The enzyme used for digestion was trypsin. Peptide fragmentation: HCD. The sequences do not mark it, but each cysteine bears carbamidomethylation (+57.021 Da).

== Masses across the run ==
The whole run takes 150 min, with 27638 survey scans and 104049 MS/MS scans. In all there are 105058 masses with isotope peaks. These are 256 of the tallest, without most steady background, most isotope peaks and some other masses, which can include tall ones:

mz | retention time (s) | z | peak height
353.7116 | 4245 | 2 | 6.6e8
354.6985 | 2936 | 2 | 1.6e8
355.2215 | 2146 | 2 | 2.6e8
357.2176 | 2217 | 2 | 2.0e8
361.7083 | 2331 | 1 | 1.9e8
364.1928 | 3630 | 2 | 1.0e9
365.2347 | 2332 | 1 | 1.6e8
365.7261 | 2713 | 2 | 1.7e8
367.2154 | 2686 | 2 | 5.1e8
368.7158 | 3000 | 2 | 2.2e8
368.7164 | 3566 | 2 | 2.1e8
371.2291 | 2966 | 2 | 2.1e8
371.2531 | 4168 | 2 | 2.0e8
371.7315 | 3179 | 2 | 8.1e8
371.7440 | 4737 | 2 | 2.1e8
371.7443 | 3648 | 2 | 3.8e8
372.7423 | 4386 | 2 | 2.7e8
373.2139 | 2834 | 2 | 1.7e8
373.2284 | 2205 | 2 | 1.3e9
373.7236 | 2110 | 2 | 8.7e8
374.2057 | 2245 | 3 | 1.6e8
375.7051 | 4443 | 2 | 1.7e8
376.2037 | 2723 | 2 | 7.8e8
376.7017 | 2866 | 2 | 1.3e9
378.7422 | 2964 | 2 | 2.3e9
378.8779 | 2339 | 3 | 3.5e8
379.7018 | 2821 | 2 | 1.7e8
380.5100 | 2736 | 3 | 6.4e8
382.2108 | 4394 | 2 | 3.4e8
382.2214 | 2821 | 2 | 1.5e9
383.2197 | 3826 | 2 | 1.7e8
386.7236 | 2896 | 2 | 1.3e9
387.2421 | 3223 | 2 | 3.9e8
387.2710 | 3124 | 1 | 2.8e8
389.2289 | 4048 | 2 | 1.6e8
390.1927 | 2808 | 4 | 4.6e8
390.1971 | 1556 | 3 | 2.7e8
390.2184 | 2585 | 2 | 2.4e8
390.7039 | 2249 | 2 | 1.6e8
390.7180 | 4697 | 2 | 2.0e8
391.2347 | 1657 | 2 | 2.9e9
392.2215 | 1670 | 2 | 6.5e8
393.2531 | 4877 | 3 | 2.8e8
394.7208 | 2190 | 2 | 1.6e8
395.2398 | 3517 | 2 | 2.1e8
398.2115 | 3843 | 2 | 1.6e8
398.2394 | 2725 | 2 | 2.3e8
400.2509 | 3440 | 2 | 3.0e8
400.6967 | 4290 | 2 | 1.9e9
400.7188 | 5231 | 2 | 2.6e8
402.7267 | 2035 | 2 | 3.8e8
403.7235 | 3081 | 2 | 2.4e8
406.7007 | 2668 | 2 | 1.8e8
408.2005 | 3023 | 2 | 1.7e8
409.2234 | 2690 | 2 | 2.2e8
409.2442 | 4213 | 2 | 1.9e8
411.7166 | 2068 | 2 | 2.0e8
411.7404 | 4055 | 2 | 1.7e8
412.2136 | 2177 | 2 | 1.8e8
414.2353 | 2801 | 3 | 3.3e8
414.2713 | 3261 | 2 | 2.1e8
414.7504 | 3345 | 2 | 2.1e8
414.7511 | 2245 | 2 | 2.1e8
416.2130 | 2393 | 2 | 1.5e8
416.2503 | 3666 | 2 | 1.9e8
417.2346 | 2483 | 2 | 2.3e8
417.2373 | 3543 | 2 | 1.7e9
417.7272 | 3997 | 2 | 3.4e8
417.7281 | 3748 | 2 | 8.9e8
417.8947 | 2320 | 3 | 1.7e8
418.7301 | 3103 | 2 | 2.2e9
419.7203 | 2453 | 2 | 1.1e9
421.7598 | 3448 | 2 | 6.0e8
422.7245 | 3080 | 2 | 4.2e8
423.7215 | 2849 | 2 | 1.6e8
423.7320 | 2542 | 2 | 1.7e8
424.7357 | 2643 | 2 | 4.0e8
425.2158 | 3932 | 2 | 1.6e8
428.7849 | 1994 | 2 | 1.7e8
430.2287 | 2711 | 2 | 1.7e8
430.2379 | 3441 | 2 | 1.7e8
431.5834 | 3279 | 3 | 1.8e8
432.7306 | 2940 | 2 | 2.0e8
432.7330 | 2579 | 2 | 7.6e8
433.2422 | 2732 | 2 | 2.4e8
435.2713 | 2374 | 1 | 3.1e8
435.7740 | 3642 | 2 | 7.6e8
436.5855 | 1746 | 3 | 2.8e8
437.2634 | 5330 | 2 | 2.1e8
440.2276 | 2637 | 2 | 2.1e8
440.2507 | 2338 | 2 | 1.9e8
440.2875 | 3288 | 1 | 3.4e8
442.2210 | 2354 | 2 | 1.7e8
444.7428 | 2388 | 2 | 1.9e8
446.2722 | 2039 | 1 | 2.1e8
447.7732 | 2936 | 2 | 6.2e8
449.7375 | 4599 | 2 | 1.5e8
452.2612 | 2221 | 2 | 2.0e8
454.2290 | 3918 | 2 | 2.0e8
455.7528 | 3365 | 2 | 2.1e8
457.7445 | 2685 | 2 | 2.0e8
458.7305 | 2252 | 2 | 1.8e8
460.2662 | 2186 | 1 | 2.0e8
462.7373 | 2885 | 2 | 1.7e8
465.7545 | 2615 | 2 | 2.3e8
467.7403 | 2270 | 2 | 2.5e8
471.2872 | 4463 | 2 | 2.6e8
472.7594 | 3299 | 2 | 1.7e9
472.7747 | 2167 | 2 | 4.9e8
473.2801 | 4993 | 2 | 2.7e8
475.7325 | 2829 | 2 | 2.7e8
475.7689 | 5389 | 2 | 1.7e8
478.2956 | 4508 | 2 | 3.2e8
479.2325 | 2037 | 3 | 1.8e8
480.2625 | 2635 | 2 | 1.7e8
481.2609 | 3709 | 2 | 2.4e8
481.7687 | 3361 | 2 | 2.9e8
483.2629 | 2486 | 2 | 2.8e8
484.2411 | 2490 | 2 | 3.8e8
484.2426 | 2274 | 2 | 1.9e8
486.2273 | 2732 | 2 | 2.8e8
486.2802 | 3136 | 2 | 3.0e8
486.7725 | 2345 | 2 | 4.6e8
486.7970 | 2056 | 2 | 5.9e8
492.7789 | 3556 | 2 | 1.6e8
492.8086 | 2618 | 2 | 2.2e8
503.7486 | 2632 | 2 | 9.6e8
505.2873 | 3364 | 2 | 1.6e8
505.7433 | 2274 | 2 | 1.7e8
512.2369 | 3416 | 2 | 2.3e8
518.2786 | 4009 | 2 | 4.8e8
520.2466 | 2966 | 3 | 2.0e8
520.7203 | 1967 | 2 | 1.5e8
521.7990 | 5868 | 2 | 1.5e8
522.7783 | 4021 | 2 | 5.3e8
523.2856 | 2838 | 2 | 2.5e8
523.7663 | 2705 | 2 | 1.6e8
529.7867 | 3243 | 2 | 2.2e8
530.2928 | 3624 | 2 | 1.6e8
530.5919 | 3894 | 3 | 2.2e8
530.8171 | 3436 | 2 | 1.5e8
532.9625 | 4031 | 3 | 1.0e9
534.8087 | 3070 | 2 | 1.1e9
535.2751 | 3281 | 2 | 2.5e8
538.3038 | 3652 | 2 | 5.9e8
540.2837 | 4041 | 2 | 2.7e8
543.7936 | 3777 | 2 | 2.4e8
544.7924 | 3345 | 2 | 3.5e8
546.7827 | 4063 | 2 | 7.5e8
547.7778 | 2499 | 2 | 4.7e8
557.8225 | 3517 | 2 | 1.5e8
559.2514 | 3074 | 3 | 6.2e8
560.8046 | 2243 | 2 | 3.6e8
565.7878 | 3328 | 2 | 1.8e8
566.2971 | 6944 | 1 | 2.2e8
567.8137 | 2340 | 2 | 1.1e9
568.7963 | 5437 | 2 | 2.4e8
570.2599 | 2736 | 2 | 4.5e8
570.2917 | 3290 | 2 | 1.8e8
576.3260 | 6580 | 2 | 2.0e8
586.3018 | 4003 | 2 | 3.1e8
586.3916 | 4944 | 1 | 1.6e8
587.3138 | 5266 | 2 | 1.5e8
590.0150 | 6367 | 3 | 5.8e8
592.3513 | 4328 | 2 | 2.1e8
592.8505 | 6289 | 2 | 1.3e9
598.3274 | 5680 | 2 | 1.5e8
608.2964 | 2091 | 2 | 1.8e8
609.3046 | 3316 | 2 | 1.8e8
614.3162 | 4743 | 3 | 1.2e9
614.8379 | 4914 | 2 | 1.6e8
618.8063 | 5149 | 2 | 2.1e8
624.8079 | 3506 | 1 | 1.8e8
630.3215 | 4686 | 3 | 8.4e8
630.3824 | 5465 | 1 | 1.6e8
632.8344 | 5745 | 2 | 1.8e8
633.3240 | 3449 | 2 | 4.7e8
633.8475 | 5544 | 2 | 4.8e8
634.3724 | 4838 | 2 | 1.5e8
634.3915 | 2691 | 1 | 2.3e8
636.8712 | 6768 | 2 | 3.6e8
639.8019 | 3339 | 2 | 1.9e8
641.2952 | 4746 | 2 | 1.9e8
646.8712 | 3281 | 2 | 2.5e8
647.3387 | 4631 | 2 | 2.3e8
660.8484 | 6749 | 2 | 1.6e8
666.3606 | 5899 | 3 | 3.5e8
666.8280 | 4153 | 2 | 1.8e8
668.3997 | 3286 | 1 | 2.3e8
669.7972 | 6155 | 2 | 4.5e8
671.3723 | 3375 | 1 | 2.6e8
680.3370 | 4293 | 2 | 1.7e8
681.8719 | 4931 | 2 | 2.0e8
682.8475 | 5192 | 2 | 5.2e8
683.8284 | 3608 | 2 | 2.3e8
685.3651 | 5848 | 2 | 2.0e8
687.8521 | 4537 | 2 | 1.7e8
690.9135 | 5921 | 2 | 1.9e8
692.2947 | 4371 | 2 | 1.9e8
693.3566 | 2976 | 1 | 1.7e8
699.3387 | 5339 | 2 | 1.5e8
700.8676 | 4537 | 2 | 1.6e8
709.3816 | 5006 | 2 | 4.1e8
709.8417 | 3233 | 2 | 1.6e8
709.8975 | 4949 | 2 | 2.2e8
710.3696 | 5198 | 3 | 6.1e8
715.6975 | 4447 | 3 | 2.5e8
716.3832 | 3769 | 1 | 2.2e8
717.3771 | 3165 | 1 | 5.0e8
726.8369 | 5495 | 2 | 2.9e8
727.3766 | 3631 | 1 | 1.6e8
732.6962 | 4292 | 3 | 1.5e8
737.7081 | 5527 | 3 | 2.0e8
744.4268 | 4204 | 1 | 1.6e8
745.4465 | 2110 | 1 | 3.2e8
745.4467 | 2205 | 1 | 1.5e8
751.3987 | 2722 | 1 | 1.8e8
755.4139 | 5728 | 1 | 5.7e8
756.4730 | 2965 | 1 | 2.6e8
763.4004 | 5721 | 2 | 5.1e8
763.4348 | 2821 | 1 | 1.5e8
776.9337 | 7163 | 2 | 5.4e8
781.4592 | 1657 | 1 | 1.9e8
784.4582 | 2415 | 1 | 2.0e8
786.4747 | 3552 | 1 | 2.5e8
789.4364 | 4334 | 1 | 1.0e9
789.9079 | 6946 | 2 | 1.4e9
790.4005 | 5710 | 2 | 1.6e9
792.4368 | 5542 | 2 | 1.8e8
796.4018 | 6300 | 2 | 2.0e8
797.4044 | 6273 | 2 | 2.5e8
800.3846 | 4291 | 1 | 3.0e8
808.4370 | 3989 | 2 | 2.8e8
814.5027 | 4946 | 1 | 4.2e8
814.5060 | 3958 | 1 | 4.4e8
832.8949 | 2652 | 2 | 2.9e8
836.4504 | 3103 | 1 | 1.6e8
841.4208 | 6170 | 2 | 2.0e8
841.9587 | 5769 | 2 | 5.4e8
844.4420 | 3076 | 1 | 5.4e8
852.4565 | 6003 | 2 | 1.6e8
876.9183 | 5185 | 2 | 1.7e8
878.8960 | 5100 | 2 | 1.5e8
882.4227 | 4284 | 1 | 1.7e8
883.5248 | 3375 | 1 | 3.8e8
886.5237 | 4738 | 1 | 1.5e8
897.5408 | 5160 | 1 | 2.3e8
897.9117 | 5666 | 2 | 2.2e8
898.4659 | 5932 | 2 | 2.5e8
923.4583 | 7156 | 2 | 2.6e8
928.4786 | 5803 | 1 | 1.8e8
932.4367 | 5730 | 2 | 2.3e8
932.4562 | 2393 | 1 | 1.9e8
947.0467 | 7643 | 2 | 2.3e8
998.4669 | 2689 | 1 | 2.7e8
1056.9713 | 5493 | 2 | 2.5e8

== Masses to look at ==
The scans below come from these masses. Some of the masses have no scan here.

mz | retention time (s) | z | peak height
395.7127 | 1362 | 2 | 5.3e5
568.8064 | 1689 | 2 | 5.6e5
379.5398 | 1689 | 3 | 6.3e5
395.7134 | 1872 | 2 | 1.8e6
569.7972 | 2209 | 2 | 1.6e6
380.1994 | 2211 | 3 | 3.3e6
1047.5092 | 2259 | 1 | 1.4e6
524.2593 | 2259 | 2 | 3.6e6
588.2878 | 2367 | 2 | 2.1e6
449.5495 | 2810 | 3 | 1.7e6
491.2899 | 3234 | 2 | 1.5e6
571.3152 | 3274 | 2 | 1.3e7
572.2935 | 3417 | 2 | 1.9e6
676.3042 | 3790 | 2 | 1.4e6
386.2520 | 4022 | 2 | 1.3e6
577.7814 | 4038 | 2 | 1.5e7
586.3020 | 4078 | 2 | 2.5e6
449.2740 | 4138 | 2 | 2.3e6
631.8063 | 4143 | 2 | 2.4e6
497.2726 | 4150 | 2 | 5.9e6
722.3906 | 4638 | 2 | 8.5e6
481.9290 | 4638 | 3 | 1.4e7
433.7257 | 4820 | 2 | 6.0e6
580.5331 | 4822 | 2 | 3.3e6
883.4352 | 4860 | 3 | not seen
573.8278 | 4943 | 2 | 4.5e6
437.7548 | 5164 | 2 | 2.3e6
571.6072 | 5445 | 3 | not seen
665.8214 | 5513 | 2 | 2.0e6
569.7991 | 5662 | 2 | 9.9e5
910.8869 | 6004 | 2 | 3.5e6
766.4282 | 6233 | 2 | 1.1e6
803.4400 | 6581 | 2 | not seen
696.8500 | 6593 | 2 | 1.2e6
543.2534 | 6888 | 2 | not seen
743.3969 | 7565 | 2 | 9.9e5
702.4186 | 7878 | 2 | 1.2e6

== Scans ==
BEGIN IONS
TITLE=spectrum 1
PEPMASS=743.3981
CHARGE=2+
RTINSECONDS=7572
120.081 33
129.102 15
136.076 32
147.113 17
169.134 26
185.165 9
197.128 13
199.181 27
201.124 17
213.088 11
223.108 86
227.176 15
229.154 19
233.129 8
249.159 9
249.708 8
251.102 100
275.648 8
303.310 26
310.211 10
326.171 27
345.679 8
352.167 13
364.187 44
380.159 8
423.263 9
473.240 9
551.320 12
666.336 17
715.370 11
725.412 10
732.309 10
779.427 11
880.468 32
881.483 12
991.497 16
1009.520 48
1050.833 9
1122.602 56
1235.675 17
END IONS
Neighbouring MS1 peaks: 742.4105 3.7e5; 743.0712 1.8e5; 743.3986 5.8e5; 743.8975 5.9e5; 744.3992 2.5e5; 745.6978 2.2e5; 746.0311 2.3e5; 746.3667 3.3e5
Fragment matches:
147.113  y1 +K
423.263  y3 +YL
551.320  y4 +Q
666.336  y5 +D
779.427  y6 +I
880.468  y7 +T
1009.520  y8 +E
1122.602  y9 +L
1235.675  y10 +I
251.102  b2 +SY
364.187  b3 +I
129.102  y1-H2O
991.497  y8-H2O
223.108  a2
199.181  internal IL-CO
227.176  internal IL
136.076  Imm-Y
Ranked matches:
1. SYILETIDQYLK: 0.99

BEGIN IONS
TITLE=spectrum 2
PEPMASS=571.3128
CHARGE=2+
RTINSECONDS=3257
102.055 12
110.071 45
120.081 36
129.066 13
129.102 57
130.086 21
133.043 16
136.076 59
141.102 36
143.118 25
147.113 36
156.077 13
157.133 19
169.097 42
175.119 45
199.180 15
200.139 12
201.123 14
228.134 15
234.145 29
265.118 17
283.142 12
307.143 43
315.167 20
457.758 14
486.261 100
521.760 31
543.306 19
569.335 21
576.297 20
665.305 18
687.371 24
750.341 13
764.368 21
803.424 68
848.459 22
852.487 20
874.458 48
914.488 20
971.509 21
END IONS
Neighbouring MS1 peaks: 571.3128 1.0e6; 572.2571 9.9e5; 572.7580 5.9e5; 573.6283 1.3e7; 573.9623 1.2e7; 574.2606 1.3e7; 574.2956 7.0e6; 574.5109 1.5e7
Fragment matches:
147.113  y1 +K
576.297  y6
803.424  y9 +GGI
874.458  y10 +A
971.509  y11 +P
486.261  y11++
129.102  y1-H2O
130.086  y1-NH3
848.459  b11-H2O
143.118  a2
228.134  internal GGI
283.142  internal PAGG
102.055  Imm-E
Ranked matches:
1. GIPAGGIATGAEK: 0.90

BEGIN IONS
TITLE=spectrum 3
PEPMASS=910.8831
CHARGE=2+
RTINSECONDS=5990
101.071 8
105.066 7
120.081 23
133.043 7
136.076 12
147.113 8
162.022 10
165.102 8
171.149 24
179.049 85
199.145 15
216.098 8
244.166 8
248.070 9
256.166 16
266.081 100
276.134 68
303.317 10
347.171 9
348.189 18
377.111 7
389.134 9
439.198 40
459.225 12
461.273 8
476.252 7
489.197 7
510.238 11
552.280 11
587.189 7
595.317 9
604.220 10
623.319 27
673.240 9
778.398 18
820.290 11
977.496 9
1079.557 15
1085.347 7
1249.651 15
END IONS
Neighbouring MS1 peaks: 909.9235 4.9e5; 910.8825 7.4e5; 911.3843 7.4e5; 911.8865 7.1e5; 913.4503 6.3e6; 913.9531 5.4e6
Fragment matches:
179.049  y1 +C
266.081  y2 +S
276.134  b2 +FQ
439.198  b3 +Y
552.280  b4 +I
623.319  b5 +A
248.070  y2-H2O
377.111  y3-H2O
216.098  internal SQ
348.189  internal YIA
461.273  internal YIAI
476.252  internal QYIA
101.071  Imm-Q
120.081  Imm-F
133.043  Imm-C(cam)
136.076  Imm-Y
Ranked matches:
1. FQYIAISQSDADSESC: 0.90

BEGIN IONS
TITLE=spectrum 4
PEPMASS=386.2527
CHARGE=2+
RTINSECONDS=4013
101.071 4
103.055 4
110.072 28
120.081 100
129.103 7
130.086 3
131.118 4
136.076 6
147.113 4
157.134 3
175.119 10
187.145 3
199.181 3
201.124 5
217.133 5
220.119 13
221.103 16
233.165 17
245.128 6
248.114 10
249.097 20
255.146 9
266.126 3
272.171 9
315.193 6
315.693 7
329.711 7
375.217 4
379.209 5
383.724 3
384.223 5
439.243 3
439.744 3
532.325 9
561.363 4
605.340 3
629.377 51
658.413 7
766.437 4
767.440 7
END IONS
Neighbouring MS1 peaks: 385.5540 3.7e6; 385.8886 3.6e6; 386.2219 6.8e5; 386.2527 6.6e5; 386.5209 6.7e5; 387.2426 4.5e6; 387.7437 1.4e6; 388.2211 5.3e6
Fragment matches:
147.113  y1 +K
561.363  y5
658.413  y6 +P
329.711  y6++
129.103  y1-H2O
130.086  y1-NH3
Ranked matches:
1. IPTLLSK: 0.90

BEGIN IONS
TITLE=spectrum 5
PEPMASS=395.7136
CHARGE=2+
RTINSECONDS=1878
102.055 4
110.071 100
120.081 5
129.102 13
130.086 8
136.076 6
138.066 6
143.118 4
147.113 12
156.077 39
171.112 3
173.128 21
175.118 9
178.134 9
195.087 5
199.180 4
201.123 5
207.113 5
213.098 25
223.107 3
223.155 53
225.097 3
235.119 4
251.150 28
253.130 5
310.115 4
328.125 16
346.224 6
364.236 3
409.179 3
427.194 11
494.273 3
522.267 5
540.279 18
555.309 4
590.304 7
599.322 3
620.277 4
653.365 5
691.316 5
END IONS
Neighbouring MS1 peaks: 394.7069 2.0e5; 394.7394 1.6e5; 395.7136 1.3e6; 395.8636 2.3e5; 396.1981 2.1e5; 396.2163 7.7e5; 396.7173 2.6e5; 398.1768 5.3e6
Fragment matches:
156.077  y1 +H
213.098  y2 +G
328.125  y3 +D
427.194  y4 +V
540.279  y5 +I
653.365  y6 +I
251.150  b2 +HI
364.236  b3 +I
138.066  y1-H2O
195.087  y2-H2O
310.115  y3-H2O
409.179  y4-H2O
522.267  y5-H2O
346.224  b3-H2O
223.155  a2
110.071  Imm-H
Ranked matches:
1. HIIVDGH: 0.99

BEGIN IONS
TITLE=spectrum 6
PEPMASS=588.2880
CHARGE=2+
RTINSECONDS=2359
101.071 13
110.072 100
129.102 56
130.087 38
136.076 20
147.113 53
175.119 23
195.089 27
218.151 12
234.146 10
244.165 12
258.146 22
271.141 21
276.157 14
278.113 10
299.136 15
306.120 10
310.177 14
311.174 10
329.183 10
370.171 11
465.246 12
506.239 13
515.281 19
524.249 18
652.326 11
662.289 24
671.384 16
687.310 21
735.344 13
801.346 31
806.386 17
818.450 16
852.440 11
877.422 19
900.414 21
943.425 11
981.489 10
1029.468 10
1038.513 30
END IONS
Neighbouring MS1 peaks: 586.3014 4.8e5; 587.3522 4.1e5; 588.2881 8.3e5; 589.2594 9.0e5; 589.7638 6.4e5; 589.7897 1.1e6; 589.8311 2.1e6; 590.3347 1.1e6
Fragment matches:
147.113  y1 +K
276.157  y2 +E
652.326  y5 +YNV
852.440  y7 +SI
981.489  y8 +E
1038.513  y9 +G
195.089  b2 +HG
524.249  b5 +ESI
687.310  b6 +Y
801.346  b7 +N
900.414  b8 +V
1029.468  b9 +E
129.102  y1-H2O
130.087  y1-NH3
258.146  y2-H2O
306.120  b3-H2O
506.239  b5-H2O
278.113  internal YN
110.072  Imm-H
136.076  Imm-Y
Ranked matches:
1. HGESIYNVEK: 0.99

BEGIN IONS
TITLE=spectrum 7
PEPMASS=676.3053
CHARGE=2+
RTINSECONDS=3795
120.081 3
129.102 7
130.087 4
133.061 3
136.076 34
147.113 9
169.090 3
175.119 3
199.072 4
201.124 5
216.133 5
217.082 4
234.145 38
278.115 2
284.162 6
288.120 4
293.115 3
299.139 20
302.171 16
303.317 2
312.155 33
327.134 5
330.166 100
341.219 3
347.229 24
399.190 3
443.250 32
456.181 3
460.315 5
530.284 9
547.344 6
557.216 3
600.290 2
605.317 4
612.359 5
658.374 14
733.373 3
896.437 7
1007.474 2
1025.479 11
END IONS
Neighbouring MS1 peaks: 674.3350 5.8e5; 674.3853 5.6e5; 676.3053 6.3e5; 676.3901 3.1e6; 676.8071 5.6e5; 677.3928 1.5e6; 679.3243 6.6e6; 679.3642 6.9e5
Fragment matches:
147.113  y1 +K
605.317  y5
733.373  y6 +Q
896.437  y7 +Y
1025.479  y8 +E
327.134  b2 +YY
456.181  b3 +E
129.102  y1-H2O
130.087  y1-NH3
1007.474  y8-H2O
299.139  a2
312.155  internal SEL-H2O
330.166  internal SEL
136.076  Imm-Y
Ranked matches:
1. YYEYQSELEK: 0.99

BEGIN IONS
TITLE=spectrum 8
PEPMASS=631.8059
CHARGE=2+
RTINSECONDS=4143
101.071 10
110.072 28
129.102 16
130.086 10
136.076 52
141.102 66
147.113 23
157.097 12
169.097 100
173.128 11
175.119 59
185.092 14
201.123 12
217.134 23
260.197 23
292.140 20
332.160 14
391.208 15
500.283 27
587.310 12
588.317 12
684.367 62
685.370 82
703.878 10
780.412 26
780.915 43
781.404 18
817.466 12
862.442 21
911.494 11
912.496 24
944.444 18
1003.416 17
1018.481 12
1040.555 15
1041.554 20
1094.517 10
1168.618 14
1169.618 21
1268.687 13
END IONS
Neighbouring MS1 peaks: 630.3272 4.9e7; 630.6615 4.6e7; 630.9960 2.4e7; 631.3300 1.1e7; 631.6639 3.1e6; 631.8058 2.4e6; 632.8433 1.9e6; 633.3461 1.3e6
Fragment matches:
147.113  y1 +K
260.197  y2 +I
1018.481  y8
1003.416  b8
129.102  y1-H2O
130.086  y1-NH3
217.134  a2
110.072  Imm-H
136.076  Imm-Y
Ranked matches:
1. PFYDHDIDIK: 0.60
2. none of these: 0.40

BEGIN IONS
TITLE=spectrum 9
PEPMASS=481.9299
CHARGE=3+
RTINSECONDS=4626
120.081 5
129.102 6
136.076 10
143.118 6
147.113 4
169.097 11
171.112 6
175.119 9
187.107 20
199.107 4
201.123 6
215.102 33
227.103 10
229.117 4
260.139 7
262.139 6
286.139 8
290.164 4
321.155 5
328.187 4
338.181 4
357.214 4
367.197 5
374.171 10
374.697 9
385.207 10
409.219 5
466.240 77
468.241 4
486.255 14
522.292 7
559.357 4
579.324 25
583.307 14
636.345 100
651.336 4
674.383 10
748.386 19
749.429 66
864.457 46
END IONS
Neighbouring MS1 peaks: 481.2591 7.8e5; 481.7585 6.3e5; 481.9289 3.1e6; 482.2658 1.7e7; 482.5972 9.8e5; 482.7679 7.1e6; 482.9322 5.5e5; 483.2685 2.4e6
Fragment matches:
147.113  y1 +K
262.139  y2 +D
522.292  y4 +FI
651.336  y5 +E
748.386  y6 +P
374.697  y6++
357.214  b3 +KEV
486.255  b4 +E
583.307  b5 +P
129.102  y1-H2O
468.241  b4-H2O
120.081  Imm-F
Ranked matches:
1. KEVEPIPEFIDK: 0.90
Another precursor seems to contribute: VDLGIGAYR (2+), giving y1 175.119, b2 215.102, b3 328.187, y2 338.181, b4 385.207, y3 409.219, y4 466.240, y5 579.324, y6 636.345, y7 749.429, y8 864.457

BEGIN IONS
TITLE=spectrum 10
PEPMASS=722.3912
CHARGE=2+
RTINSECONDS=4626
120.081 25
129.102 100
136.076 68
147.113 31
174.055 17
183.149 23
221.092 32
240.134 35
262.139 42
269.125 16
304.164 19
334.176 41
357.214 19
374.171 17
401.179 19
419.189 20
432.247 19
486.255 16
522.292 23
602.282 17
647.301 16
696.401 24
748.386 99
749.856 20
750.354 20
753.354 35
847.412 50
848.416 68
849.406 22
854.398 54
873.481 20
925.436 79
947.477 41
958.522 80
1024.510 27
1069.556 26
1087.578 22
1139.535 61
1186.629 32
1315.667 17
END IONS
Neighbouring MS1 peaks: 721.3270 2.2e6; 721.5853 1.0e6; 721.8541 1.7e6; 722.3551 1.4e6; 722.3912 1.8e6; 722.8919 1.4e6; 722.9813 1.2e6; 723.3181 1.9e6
The same neutral mass as scan 9, at another charge and at about the same time. Recurring here: that scan's b3, b4, y1, y2, y4 and y6.
Fragment matches:
147.113  y1 +K
262.139  y2 +D
522.292  y4 +FI
748.386  y6 +PE
958.522  y8 +PI
1186.629  y10 +VE
1315.667  y11 +E
357.214  b3 +KEV
486.255  b4 +E
1069.556  b9
129.102  y1-H2O
240.134  b2-H2O
374.171  internal PEF
602.282  internal PEFID
120.081  Imm-F
Ranked matches:
1. KEVEPIPEFIDK: 0.99

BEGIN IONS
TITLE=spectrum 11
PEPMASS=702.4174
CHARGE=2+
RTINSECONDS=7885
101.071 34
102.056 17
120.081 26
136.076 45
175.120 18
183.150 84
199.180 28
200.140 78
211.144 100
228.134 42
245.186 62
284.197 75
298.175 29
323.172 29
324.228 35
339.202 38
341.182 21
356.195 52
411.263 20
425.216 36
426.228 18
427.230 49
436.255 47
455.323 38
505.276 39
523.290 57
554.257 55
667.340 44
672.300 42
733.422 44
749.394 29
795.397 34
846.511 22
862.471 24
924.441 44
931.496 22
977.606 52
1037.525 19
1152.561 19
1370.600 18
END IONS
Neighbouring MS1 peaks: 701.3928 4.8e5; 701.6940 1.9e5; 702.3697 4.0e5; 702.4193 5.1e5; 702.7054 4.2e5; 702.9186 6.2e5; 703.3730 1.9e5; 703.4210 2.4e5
Fragment matches:
245.186  y2 +LL
455.323  y4 +PI
977.606  y10
228.134  b2 +NI
356.195  b3 +Q
427.230  b4 +A
749.394  b8
862.471  b9 +I
931.496  b10-H2O
200.140  a2
298.175  internal ISP
323.172  internal APPG
324.228  internal PIL
339.202  internal PGAI
411.263  internal ISPI
436.255  internal PPGAI
523.290  internal PPGAIS
101.071  Imm-Q
Ranked matches:
1. NIQAPPGAISPILL: 0.99

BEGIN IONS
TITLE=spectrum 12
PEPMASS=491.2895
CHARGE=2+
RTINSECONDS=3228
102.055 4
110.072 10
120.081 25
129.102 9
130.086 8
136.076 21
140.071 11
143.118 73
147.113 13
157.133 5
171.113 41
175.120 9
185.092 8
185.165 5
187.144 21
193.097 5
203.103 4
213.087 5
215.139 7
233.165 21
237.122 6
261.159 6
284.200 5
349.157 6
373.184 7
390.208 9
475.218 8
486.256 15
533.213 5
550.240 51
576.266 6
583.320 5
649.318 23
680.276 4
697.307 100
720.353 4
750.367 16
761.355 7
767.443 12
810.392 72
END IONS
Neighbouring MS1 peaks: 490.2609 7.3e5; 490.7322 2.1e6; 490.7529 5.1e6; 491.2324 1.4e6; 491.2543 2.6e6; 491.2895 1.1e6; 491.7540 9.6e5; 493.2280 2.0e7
Fragment matches:
147.113  y1 +K
583.320  y5
767.443  y7 +AI
215.139  b2 +TL
129.102  y1-H2O
130.086  y1-NH3
187.144  a2
102.055  Imm-E
110.072  Imm-H
Ranked matches:
1. TLAILEGHK: 0.90

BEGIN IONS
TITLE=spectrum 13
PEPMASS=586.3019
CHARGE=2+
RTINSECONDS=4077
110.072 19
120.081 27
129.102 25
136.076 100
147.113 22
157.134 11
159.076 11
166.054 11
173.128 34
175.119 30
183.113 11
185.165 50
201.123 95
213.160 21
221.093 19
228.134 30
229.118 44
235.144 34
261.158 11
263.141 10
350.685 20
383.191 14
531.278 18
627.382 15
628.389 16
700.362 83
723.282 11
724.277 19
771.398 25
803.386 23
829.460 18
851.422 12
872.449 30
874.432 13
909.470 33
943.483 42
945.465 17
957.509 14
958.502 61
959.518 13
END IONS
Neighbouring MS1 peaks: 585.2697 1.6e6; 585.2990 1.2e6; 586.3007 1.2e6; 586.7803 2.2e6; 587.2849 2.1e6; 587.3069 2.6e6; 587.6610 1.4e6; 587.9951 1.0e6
Fragment matches:
147.113  y1 +K
909.470  y8
263.141  b2 +VY
129.102  y1-H2O
235.144  a2
120.081  Imm-F
136.076  Imm-Y
Ranked matches:
1. VYSFTGQEIK: 0.60
2. none of these: 0.40

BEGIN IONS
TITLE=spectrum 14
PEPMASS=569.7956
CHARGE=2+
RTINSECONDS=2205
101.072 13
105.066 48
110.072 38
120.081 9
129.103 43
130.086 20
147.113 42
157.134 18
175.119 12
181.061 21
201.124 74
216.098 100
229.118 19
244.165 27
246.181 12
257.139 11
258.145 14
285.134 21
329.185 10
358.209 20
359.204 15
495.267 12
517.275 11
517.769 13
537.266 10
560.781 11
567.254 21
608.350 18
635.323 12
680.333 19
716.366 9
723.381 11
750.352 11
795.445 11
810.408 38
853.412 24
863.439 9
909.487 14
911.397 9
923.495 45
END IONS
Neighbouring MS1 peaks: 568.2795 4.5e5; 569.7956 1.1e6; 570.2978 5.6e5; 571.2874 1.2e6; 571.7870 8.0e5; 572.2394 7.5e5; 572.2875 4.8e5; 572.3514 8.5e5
Fragment matches:
147.113  y1 +K
244.165  y2 +P
358.209  y3 +N
495.267  y4 +H
608.350  y5 +L
723.381  y6 +D
810.408  y7 +S
923.495  y8 +L
216.098  b2 +SQ
329.185  b3 +L
129.103  y1-H2O
130.086  y1-NH3
517.275  y9-H2O++
517.769  y9-NH3++
201.124  internal LS
229.118  internal DL
101.072  Imm-Q
110.072  Imm-H
Ranked matches:
1. SQLSDLHNPK: 0.99

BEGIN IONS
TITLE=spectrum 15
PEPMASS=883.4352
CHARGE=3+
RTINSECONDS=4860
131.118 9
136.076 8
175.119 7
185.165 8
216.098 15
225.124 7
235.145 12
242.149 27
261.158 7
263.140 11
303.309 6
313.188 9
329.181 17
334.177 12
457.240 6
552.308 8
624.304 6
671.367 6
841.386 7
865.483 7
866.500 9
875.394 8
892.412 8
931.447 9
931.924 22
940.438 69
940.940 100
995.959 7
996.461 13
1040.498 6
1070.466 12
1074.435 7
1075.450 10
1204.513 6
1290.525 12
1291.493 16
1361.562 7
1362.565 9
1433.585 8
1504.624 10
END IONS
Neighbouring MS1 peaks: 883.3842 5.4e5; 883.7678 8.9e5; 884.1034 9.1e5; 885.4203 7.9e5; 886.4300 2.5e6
Fragment matches:
261.158  y2 +NK
841.386  y7
1070.466  y9 +ND
940.438  y17++
242.149  b2 +LQ
329.181  b3 +S
457.240  b4 +Q
931.924  y17-NH3++
995.959  y18-NH3++
225.124  b2-NH3
552.308  b5-H2O
313.188  internal QLA
940.940  y17++ isotope
996.461  y18-NH3++ isotope
Ranked matches:
1. LQSQLAQPPSIANMVNDNHNNTNK: 0.90

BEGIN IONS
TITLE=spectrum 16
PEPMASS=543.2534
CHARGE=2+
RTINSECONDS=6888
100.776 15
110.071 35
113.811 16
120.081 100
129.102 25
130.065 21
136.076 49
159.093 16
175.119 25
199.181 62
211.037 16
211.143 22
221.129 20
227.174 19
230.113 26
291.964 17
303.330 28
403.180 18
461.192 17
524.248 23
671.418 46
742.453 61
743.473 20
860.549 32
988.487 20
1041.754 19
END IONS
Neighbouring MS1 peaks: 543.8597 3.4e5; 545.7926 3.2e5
Fragment matches: -
Ranked matches: unknown

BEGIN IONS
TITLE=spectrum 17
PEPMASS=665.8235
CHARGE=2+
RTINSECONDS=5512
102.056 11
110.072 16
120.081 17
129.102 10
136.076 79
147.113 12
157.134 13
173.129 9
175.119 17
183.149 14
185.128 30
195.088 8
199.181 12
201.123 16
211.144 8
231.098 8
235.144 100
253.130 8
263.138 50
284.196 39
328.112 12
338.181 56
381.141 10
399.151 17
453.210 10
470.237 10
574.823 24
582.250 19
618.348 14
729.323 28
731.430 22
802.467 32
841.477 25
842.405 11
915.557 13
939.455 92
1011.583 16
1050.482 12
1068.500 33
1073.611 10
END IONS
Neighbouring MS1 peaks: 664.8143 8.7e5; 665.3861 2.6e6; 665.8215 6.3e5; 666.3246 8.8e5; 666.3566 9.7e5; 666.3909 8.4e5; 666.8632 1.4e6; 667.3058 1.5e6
Fragment matches:
175.119  y1 +R
338.181  y2 +Y
453.210  y3 +D
582.250  y4 +E
729.323  y5 +F
842.405  y6 +L
939.455  y7 +P
470.237  y7++
1068.500  y8 +E
263.138  b2 +YV
1050.482  y8-H2O
235.144  a2
183.149  internal PL-CO
211.144  internal PL
102.056  Imm-E
120.081  Imm-F
136.076  Imm-Y
Ranked matches:
1. YVEPLFEDYR: 0.99

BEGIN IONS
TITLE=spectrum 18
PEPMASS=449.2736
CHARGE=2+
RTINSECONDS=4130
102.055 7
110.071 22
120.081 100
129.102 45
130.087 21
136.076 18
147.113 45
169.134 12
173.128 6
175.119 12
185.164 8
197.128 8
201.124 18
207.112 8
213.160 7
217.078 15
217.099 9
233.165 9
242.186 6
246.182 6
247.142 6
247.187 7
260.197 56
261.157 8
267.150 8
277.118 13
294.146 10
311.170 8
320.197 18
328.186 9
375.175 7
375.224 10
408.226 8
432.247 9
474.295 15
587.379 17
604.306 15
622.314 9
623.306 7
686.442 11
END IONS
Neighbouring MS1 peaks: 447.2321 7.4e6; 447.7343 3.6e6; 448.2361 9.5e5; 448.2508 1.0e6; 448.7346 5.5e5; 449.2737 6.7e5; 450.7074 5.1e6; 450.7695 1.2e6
Fragment matches:
147.113  y1 +K
260.197  y2 +I
375.224  y3 +D
474.295  y4 +V
587.379  y5 +L
686.442  y6 +V
311.170  b3 +NPV
129.102  y1-H2O
130.087  y1-NH3
242.186  y2-H2O
294.146  b3-NH3
328.186  internal LVD
Ranked matches:
1. NPVLVDIK: 0.99

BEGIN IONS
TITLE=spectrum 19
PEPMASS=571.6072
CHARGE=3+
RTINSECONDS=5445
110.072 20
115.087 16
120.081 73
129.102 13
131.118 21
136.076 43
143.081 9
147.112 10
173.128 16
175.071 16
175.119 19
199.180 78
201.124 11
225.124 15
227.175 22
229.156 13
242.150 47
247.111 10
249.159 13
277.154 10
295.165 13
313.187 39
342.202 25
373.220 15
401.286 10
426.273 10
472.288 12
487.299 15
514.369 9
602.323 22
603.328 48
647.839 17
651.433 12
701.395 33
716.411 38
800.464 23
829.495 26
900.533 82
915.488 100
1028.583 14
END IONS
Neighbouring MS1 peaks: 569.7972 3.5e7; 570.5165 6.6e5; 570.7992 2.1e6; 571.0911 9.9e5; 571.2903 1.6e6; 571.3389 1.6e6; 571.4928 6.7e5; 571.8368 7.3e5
Fragment matches:
175.119  y1 +R
401.286  y3 +LL
514.369  y4 +I
651.433  y5 +H
647.839  y11++
175.071  a2
110.072  Imm-H
Ranked matches:
1. DSSEGNDDELHILLR: 0.90
Another precursor seems to contribute: IIDVVDQALR (2+), giving b2 227.175, b3 342.202, y4 487.299, y5 602.323, y6 701.395, y7 800.464, y8 915.488

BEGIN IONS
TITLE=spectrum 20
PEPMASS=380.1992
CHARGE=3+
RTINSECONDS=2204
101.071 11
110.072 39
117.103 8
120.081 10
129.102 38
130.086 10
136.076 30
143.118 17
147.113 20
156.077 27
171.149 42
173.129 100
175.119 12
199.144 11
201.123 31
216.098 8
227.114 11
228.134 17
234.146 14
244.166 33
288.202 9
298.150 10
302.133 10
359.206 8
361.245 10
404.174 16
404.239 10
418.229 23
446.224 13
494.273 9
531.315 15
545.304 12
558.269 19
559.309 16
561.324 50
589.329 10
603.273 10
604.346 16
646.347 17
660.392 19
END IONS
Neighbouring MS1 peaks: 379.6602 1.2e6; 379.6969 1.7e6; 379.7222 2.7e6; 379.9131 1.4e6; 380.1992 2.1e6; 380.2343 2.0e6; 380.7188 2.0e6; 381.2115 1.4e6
Same neutral mass as scan 14, at another charge and at about the same time. The peaks in common include that scan's b2, y1 and y2.
Fragment matches:
147.113  y1 +K
244.166  y2 +P
216.098  b2 +SQ
129.102  y1-H2O
130.086  y1-NH3
101.071  Imm-Q
110.072  Imm-H
Ranked matches:
1. SQLSDLHNPK: 0.90

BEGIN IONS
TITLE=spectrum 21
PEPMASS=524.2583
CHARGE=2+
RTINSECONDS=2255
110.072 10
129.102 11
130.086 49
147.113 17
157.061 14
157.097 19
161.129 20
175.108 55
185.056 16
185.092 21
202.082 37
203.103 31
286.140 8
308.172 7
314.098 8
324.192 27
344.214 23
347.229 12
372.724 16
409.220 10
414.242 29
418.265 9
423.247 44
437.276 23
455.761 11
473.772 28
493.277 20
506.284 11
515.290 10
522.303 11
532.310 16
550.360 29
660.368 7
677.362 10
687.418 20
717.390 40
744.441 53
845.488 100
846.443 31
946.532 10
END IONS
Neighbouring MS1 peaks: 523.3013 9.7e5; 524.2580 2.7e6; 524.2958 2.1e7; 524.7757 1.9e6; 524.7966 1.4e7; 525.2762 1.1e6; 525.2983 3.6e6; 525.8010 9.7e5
Fragment matches:
147.113  y1 +K
347.229  y3 +SI
418.265  y4 +A
532.310  y5 +N
660.368  y6 +Q
717.390  y7 +G
202.082  b2 +SN
129.102  y1-H2O
130.086  y1-NH3
185.056  b2-NH3
314.098  b3-NH3
Ranked matches:
1. SNEGQNASIK: 0.99

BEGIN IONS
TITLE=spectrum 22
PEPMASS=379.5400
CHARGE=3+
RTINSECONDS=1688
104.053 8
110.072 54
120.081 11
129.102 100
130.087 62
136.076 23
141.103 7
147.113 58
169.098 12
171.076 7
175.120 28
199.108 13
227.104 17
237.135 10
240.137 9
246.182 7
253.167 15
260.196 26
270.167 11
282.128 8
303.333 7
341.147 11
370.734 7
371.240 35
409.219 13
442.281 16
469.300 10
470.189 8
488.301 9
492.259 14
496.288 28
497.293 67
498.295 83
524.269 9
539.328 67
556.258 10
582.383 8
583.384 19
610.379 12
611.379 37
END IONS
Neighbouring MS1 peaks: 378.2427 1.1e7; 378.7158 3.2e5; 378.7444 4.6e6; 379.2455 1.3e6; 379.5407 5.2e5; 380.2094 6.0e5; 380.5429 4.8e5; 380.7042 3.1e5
Fragment matches:
175.120  y1 +R
371.240  y3 +PV
442.281  y4 +A
539.328  y5 +P
270.167  y5++
227.104  b2 +PE
341.147  b3 +N
470.189  b4 +E
199.108  a2
Ranked matches:
1. PENEKPAPVR: 0.99

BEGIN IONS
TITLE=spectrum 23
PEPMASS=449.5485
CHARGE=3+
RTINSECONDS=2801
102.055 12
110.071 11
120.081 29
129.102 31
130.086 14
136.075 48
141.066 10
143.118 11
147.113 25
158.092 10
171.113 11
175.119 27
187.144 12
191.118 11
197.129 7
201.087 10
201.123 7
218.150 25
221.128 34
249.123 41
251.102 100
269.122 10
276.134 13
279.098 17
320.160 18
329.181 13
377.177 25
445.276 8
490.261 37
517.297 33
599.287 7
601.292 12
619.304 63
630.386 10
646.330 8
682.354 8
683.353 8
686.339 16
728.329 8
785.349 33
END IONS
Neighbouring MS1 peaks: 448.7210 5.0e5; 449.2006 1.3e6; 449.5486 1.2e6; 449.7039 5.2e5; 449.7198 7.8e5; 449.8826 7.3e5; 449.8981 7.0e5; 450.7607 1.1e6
Fragment matches:
147.113  y1 +K
646.330  y5
129.102  y1-H2O
130.086  y1-NH3
102.055  a1
110.071  Imm-H
120.081  Imm-F
Ranked matches:
1. ENEVASAFQSHK: 0.60
2. none of these: 0.40

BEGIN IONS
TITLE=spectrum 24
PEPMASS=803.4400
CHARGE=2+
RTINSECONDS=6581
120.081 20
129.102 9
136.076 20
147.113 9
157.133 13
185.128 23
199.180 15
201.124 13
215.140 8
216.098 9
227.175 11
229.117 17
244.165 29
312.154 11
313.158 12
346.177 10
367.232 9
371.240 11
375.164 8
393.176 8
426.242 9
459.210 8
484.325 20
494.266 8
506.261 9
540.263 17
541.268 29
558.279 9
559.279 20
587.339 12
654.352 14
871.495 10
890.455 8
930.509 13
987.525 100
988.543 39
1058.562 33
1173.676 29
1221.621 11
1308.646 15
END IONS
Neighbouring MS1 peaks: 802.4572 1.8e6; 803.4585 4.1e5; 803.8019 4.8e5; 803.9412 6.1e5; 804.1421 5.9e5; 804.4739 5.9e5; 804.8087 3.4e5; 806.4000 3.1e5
Fragment matches:
371.240  y3 +PVR
484.325  y4 +I
987.525  y9
494.266  y9++
1058.562  y10 +A
1221.621  y11 +Y
1308.646  y12 +S
185.128  b2 +AI
367.232  b4-H2O
157.133  a2
199.180  internal IL-CO
201.124  internal LS
227.175  internal IL
229.117  internal DI
120.081  Imm-F
136.076  Imm-Y
Ranked matches:
1. AILSYAPGFSDIPVR: 0.99

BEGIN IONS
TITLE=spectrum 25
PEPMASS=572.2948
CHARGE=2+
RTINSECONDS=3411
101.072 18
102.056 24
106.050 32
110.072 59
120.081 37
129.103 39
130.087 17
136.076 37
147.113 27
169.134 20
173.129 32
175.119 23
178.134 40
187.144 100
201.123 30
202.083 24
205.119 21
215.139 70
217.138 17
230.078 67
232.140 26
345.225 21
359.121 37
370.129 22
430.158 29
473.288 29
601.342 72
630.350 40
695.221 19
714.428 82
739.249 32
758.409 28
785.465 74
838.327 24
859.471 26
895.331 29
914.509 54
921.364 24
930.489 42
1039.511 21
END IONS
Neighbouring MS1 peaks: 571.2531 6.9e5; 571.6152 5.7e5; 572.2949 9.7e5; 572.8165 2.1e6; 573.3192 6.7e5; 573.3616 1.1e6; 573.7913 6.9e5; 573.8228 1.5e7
Fragment matches:
175.119  y1 +R
232.140  y2 +G
345.225  y3 +L
473.288  y4 +Q
601.342  y5 +Q
714.428  y6 +L
785.465  y7 +A
914.509  y8 +E
230.078  b2 +ND
359.121  b3 +E
430.158  b4 +A
202.083  a2
101.072  Imm-Q
102.056  Imm-E
Ranked matches:
1. NDEALQQLGR: 0.99

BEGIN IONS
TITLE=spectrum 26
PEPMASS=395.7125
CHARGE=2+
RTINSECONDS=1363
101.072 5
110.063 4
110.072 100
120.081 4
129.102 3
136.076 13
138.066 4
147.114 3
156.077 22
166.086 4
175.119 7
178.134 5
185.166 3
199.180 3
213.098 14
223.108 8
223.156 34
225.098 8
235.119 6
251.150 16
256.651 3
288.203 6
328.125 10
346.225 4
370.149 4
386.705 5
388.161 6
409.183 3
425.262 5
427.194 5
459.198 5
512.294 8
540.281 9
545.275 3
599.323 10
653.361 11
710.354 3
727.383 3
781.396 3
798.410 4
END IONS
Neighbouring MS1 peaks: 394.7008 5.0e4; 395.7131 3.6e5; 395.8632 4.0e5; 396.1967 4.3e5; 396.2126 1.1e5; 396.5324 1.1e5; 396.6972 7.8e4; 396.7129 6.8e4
The same precursor as scan 5, but 9 min earlier. The peaks in common include scan 5's b2, y1, y2, y3, y4, y5 and y6.
Fragment matches:
156.077  y1 +H
213.098  y2 +G
328.125  y3 +D
427.194  y4 +V
540.281  y5 +I
653.361  y6 +I
251.150  b2 +HI
138.066  y1-H2O
409.183  y4-H2O
346.225  b3-H2O
223.156  a2
386.705  prec-H2O++
110.072  Imm-H
Ranked matches:
1. HIIVDGH: 0.99

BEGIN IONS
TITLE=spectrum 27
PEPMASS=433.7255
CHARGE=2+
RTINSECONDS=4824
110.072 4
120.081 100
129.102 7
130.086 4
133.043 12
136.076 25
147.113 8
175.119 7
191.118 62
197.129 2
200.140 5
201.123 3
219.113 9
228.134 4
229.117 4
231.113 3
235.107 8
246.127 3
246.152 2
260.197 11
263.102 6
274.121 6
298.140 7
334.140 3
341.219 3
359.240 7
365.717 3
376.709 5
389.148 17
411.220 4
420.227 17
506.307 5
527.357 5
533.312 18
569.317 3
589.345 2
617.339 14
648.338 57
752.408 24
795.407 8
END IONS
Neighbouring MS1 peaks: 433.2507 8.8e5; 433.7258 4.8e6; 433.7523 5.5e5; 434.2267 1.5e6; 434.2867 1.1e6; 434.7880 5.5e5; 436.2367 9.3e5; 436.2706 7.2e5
Fragment matches:
147.113  y1 +K
260.197  y2 +L
420.227  y3 +C
533.312  y4 +L
648.338  y5 +D
795.407  y6 +F
219.113  b2 +AF
334.140  b3 +D
129.102  y1-H2O
130.086  y1-NH3
191.118  a2
201.123  internal DL-CO
229.117  internal DL
235.107  internal FD-CO
246.127  internal LC-CO
263.102  internal FD
274.121  internal LC
389.148  internal DLC
120.081  Imm-F
133.043  Imm-C(cam)
Ranked matches:
1. AFDLCLK: 0.99

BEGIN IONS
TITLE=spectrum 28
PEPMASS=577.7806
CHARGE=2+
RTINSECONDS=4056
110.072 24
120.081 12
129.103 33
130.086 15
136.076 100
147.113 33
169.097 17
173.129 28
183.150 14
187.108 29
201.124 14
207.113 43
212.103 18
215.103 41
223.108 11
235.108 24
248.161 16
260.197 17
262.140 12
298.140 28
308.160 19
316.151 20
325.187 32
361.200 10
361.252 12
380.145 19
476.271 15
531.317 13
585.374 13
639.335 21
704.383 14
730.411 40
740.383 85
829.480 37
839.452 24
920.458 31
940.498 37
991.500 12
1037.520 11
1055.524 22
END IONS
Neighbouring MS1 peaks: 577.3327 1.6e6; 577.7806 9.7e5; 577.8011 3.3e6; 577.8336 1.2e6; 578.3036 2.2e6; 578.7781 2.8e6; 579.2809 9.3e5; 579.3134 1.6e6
Fragment matches:
147.113  y1 +K
260.197  y2 +L
704.383  y6
920.458  y8 +TD
991.500  y9 +A
235.108  b2 +YA
129.103  y1-H2O
130.086  y1-NH3
207.113  a2
308.160  a3
136.076  Imm-Y
Ranked matches:
1. YATDSIEDLK: 0.99
Another precursor seems to contribute: VDTVTYDLTK (2+), giving b2 215.103, y2 248.161, b3 316.151, y4 476.271, y5 639.335, y6 740.383, y7 839.452, y8 940.498, y9 1055.524

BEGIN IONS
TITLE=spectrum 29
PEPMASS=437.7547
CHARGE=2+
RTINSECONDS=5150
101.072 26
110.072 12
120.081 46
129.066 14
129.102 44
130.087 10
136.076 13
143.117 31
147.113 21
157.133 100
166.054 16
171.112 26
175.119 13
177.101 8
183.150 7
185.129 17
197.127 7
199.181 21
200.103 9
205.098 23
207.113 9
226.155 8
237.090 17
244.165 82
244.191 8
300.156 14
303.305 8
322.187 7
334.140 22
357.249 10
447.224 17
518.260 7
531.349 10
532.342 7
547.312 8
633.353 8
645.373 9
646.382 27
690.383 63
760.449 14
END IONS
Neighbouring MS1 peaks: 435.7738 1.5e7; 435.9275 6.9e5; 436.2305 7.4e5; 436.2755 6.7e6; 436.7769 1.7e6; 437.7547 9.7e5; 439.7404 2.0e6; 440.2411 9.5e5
Fragment matches:
147.113  y1 +K
244.165  y2 +P
357.249  y3 +L
633.353  y5 +FE
690.383  y6 +G
185.129  b2 +AL
518.260  b5 +GFE
129.102  y1-H2O
130.087  y1-NH3
226.155  y2-H2O
157.133  a2
143.117  internal LG-CO
171.112  internal LG
177.101  internal GF-CO
205.098  internal GF
334.140  internal GFE
447.224  internal LGFE
120.081  Imm-F
Ranked matches:
1. ALGFELPK: 0.99

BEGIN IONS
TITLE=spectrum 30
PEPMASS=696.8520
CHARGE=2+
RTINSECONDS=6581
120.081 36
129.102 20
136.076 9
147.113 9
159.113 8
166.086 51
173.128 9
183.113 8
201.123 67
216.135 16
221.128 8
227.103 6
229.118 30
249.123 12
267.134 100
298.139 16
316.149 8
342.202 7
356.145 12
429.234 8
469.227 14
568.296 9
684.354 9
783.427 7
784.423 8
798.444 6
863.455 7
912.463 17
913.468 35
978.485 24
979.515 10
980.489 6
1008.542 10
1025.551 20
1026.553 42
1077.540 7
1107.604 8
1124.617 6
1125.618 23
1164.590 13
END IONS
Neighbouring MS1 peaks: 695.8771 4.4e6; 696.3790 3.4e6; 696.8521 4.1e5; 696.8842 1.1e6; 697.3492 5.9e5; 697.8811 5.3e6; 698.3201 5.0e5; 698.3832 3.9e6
Fragment matches:
147.113  y1 +K
863.455  y7
978.485  y8 +D
1077.540  y9 +V
1164.590  y10 +S
229.118  b2 +DL
316.149  b3 +S
129.102  y1-H2O
298.139  b3-H2O
201.123  a2
342.202  internal IDL
120.081  Imm-F
Ranked matches:
1. DLSVDFNNIDLK: 0.90

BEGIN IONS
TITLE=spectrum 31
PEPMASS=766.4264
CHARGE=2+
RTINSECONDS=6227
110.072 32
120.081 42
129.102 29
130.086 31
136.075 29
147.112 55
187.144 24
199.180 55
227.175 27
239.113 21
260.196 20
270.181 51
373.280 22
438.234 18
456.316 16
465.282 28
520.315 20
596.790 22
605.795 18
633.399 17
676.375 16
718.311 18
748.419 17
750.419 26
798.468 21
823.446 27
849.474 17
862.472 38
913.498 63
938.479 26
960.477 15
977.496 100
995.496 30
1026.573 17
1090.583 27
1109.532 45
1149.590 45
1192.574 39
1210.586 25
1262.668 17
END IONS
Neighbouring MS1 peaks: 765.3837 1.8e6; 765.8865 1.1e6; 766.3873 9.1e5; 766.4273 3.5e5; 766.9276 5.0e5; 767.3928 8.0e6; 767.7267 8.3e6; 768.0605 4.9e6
Fragment matches:
147.112  y1 +K
438.234  y4 +GFS
750.419  y7 +AQL
849.474  y8 +V
1149.590  y11 +GNE
1262.668  y12 +L
270.181  b3 +GVI
130.086  y1-NH3
129.102  a2
120.081  Imm-F
Ranked matches:
1. GVILGNEVAQLGFSK: 0.90

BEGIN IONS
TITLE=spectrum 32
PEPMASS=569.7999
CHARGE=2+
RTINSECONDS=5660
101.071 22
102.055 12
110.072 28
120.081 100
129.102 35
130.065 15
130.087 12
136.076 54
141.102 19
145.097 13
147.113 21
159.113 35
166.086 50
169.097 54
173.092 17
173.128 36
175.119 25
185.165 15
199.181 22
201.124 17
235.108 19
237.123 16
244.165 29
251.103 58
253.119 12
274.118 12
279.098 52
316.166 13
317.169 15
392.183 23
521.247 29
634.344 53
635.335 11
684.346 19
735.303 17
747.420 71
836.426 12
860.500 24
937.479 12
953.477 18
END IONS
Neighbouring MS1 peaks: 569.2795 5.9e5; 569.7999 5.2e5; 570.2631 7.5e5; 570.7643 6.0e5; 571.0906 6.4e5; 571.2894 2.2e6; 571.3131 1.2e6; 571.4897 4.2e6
Fragment matches:
175.119  y1 +R
521.247  y4 +SCV
634.344  y5 +L
747.420  y6 +I
860.500  y7 +I
279.098  b2 +DY
392.183  b3 +I
251.103  a2
136.076  Imm-Y
Ranked matches:
1. DYIILSCVR: 0.99

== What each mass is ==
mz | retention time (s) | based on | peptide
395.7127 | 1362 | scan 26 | HIIVDGH
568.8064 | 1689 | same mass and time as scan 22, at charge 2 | PENEKPAPVR
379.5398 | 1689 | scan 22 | PENEKPAPVR
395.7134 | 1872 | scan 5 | HIIVDGH
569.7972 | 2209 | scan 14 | SQLSDLHNPK
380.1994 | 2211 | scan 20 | SQLSDLHNPK
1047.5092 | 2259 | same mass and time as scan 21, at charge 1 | SNEGQNASIK
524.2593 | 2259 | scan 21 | SNEGQNASIK
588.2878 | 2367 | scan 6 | HGESIYNVEK
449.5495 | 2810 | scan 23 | ENEVASAFQSHK (uncertain)
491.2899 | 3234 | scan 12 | TLAILEGHK
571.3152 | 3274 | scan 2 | GIPAGGIATGAEK
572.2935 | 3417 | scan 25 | NDEALQQLGR
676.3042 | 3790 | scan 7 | YYEYQSELEK
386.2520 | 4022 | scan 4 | IPTLLSK
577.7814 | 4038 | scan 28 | YATDSIEDLK
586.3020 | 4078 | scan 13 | VYSFTGQEIK (uncertain)
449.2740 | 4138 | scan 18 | NPVLVDIK
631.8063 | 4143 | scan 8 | PFYDHDIDIK (uncertain)
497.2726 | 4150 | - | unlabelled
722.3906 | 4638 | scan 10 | KEVEPIPEFIDK
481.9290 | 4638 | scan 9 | KEVEPIPEFIDK
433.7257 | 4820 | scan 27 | AFDLCLK
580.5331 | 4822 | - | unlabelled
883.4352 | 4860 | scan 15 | LQSQLAQPPSIANMVNDNHNNTNK
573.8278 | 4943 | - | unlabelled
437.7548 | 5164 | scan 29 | ALGFELPK
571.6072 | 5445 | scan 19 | DSSEGNDDELHILLR
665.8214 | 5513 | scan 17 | YVEPLFEDYR
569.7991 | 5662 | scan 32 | DYIILSCVR
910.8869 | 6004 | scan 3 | FQYIAISQSDADSESC
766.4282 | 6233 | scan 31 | GVILGNEVAQLGFSK
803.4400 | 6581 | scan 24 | AILSYAPGFSDIPVR
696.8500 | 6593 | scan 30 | DLSVDFNNIDLK
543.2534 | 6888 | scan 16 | unlabelled
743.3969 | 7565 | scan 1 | SYILETIDQYLK
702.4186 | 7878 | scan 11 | NIQAPPGAISPILL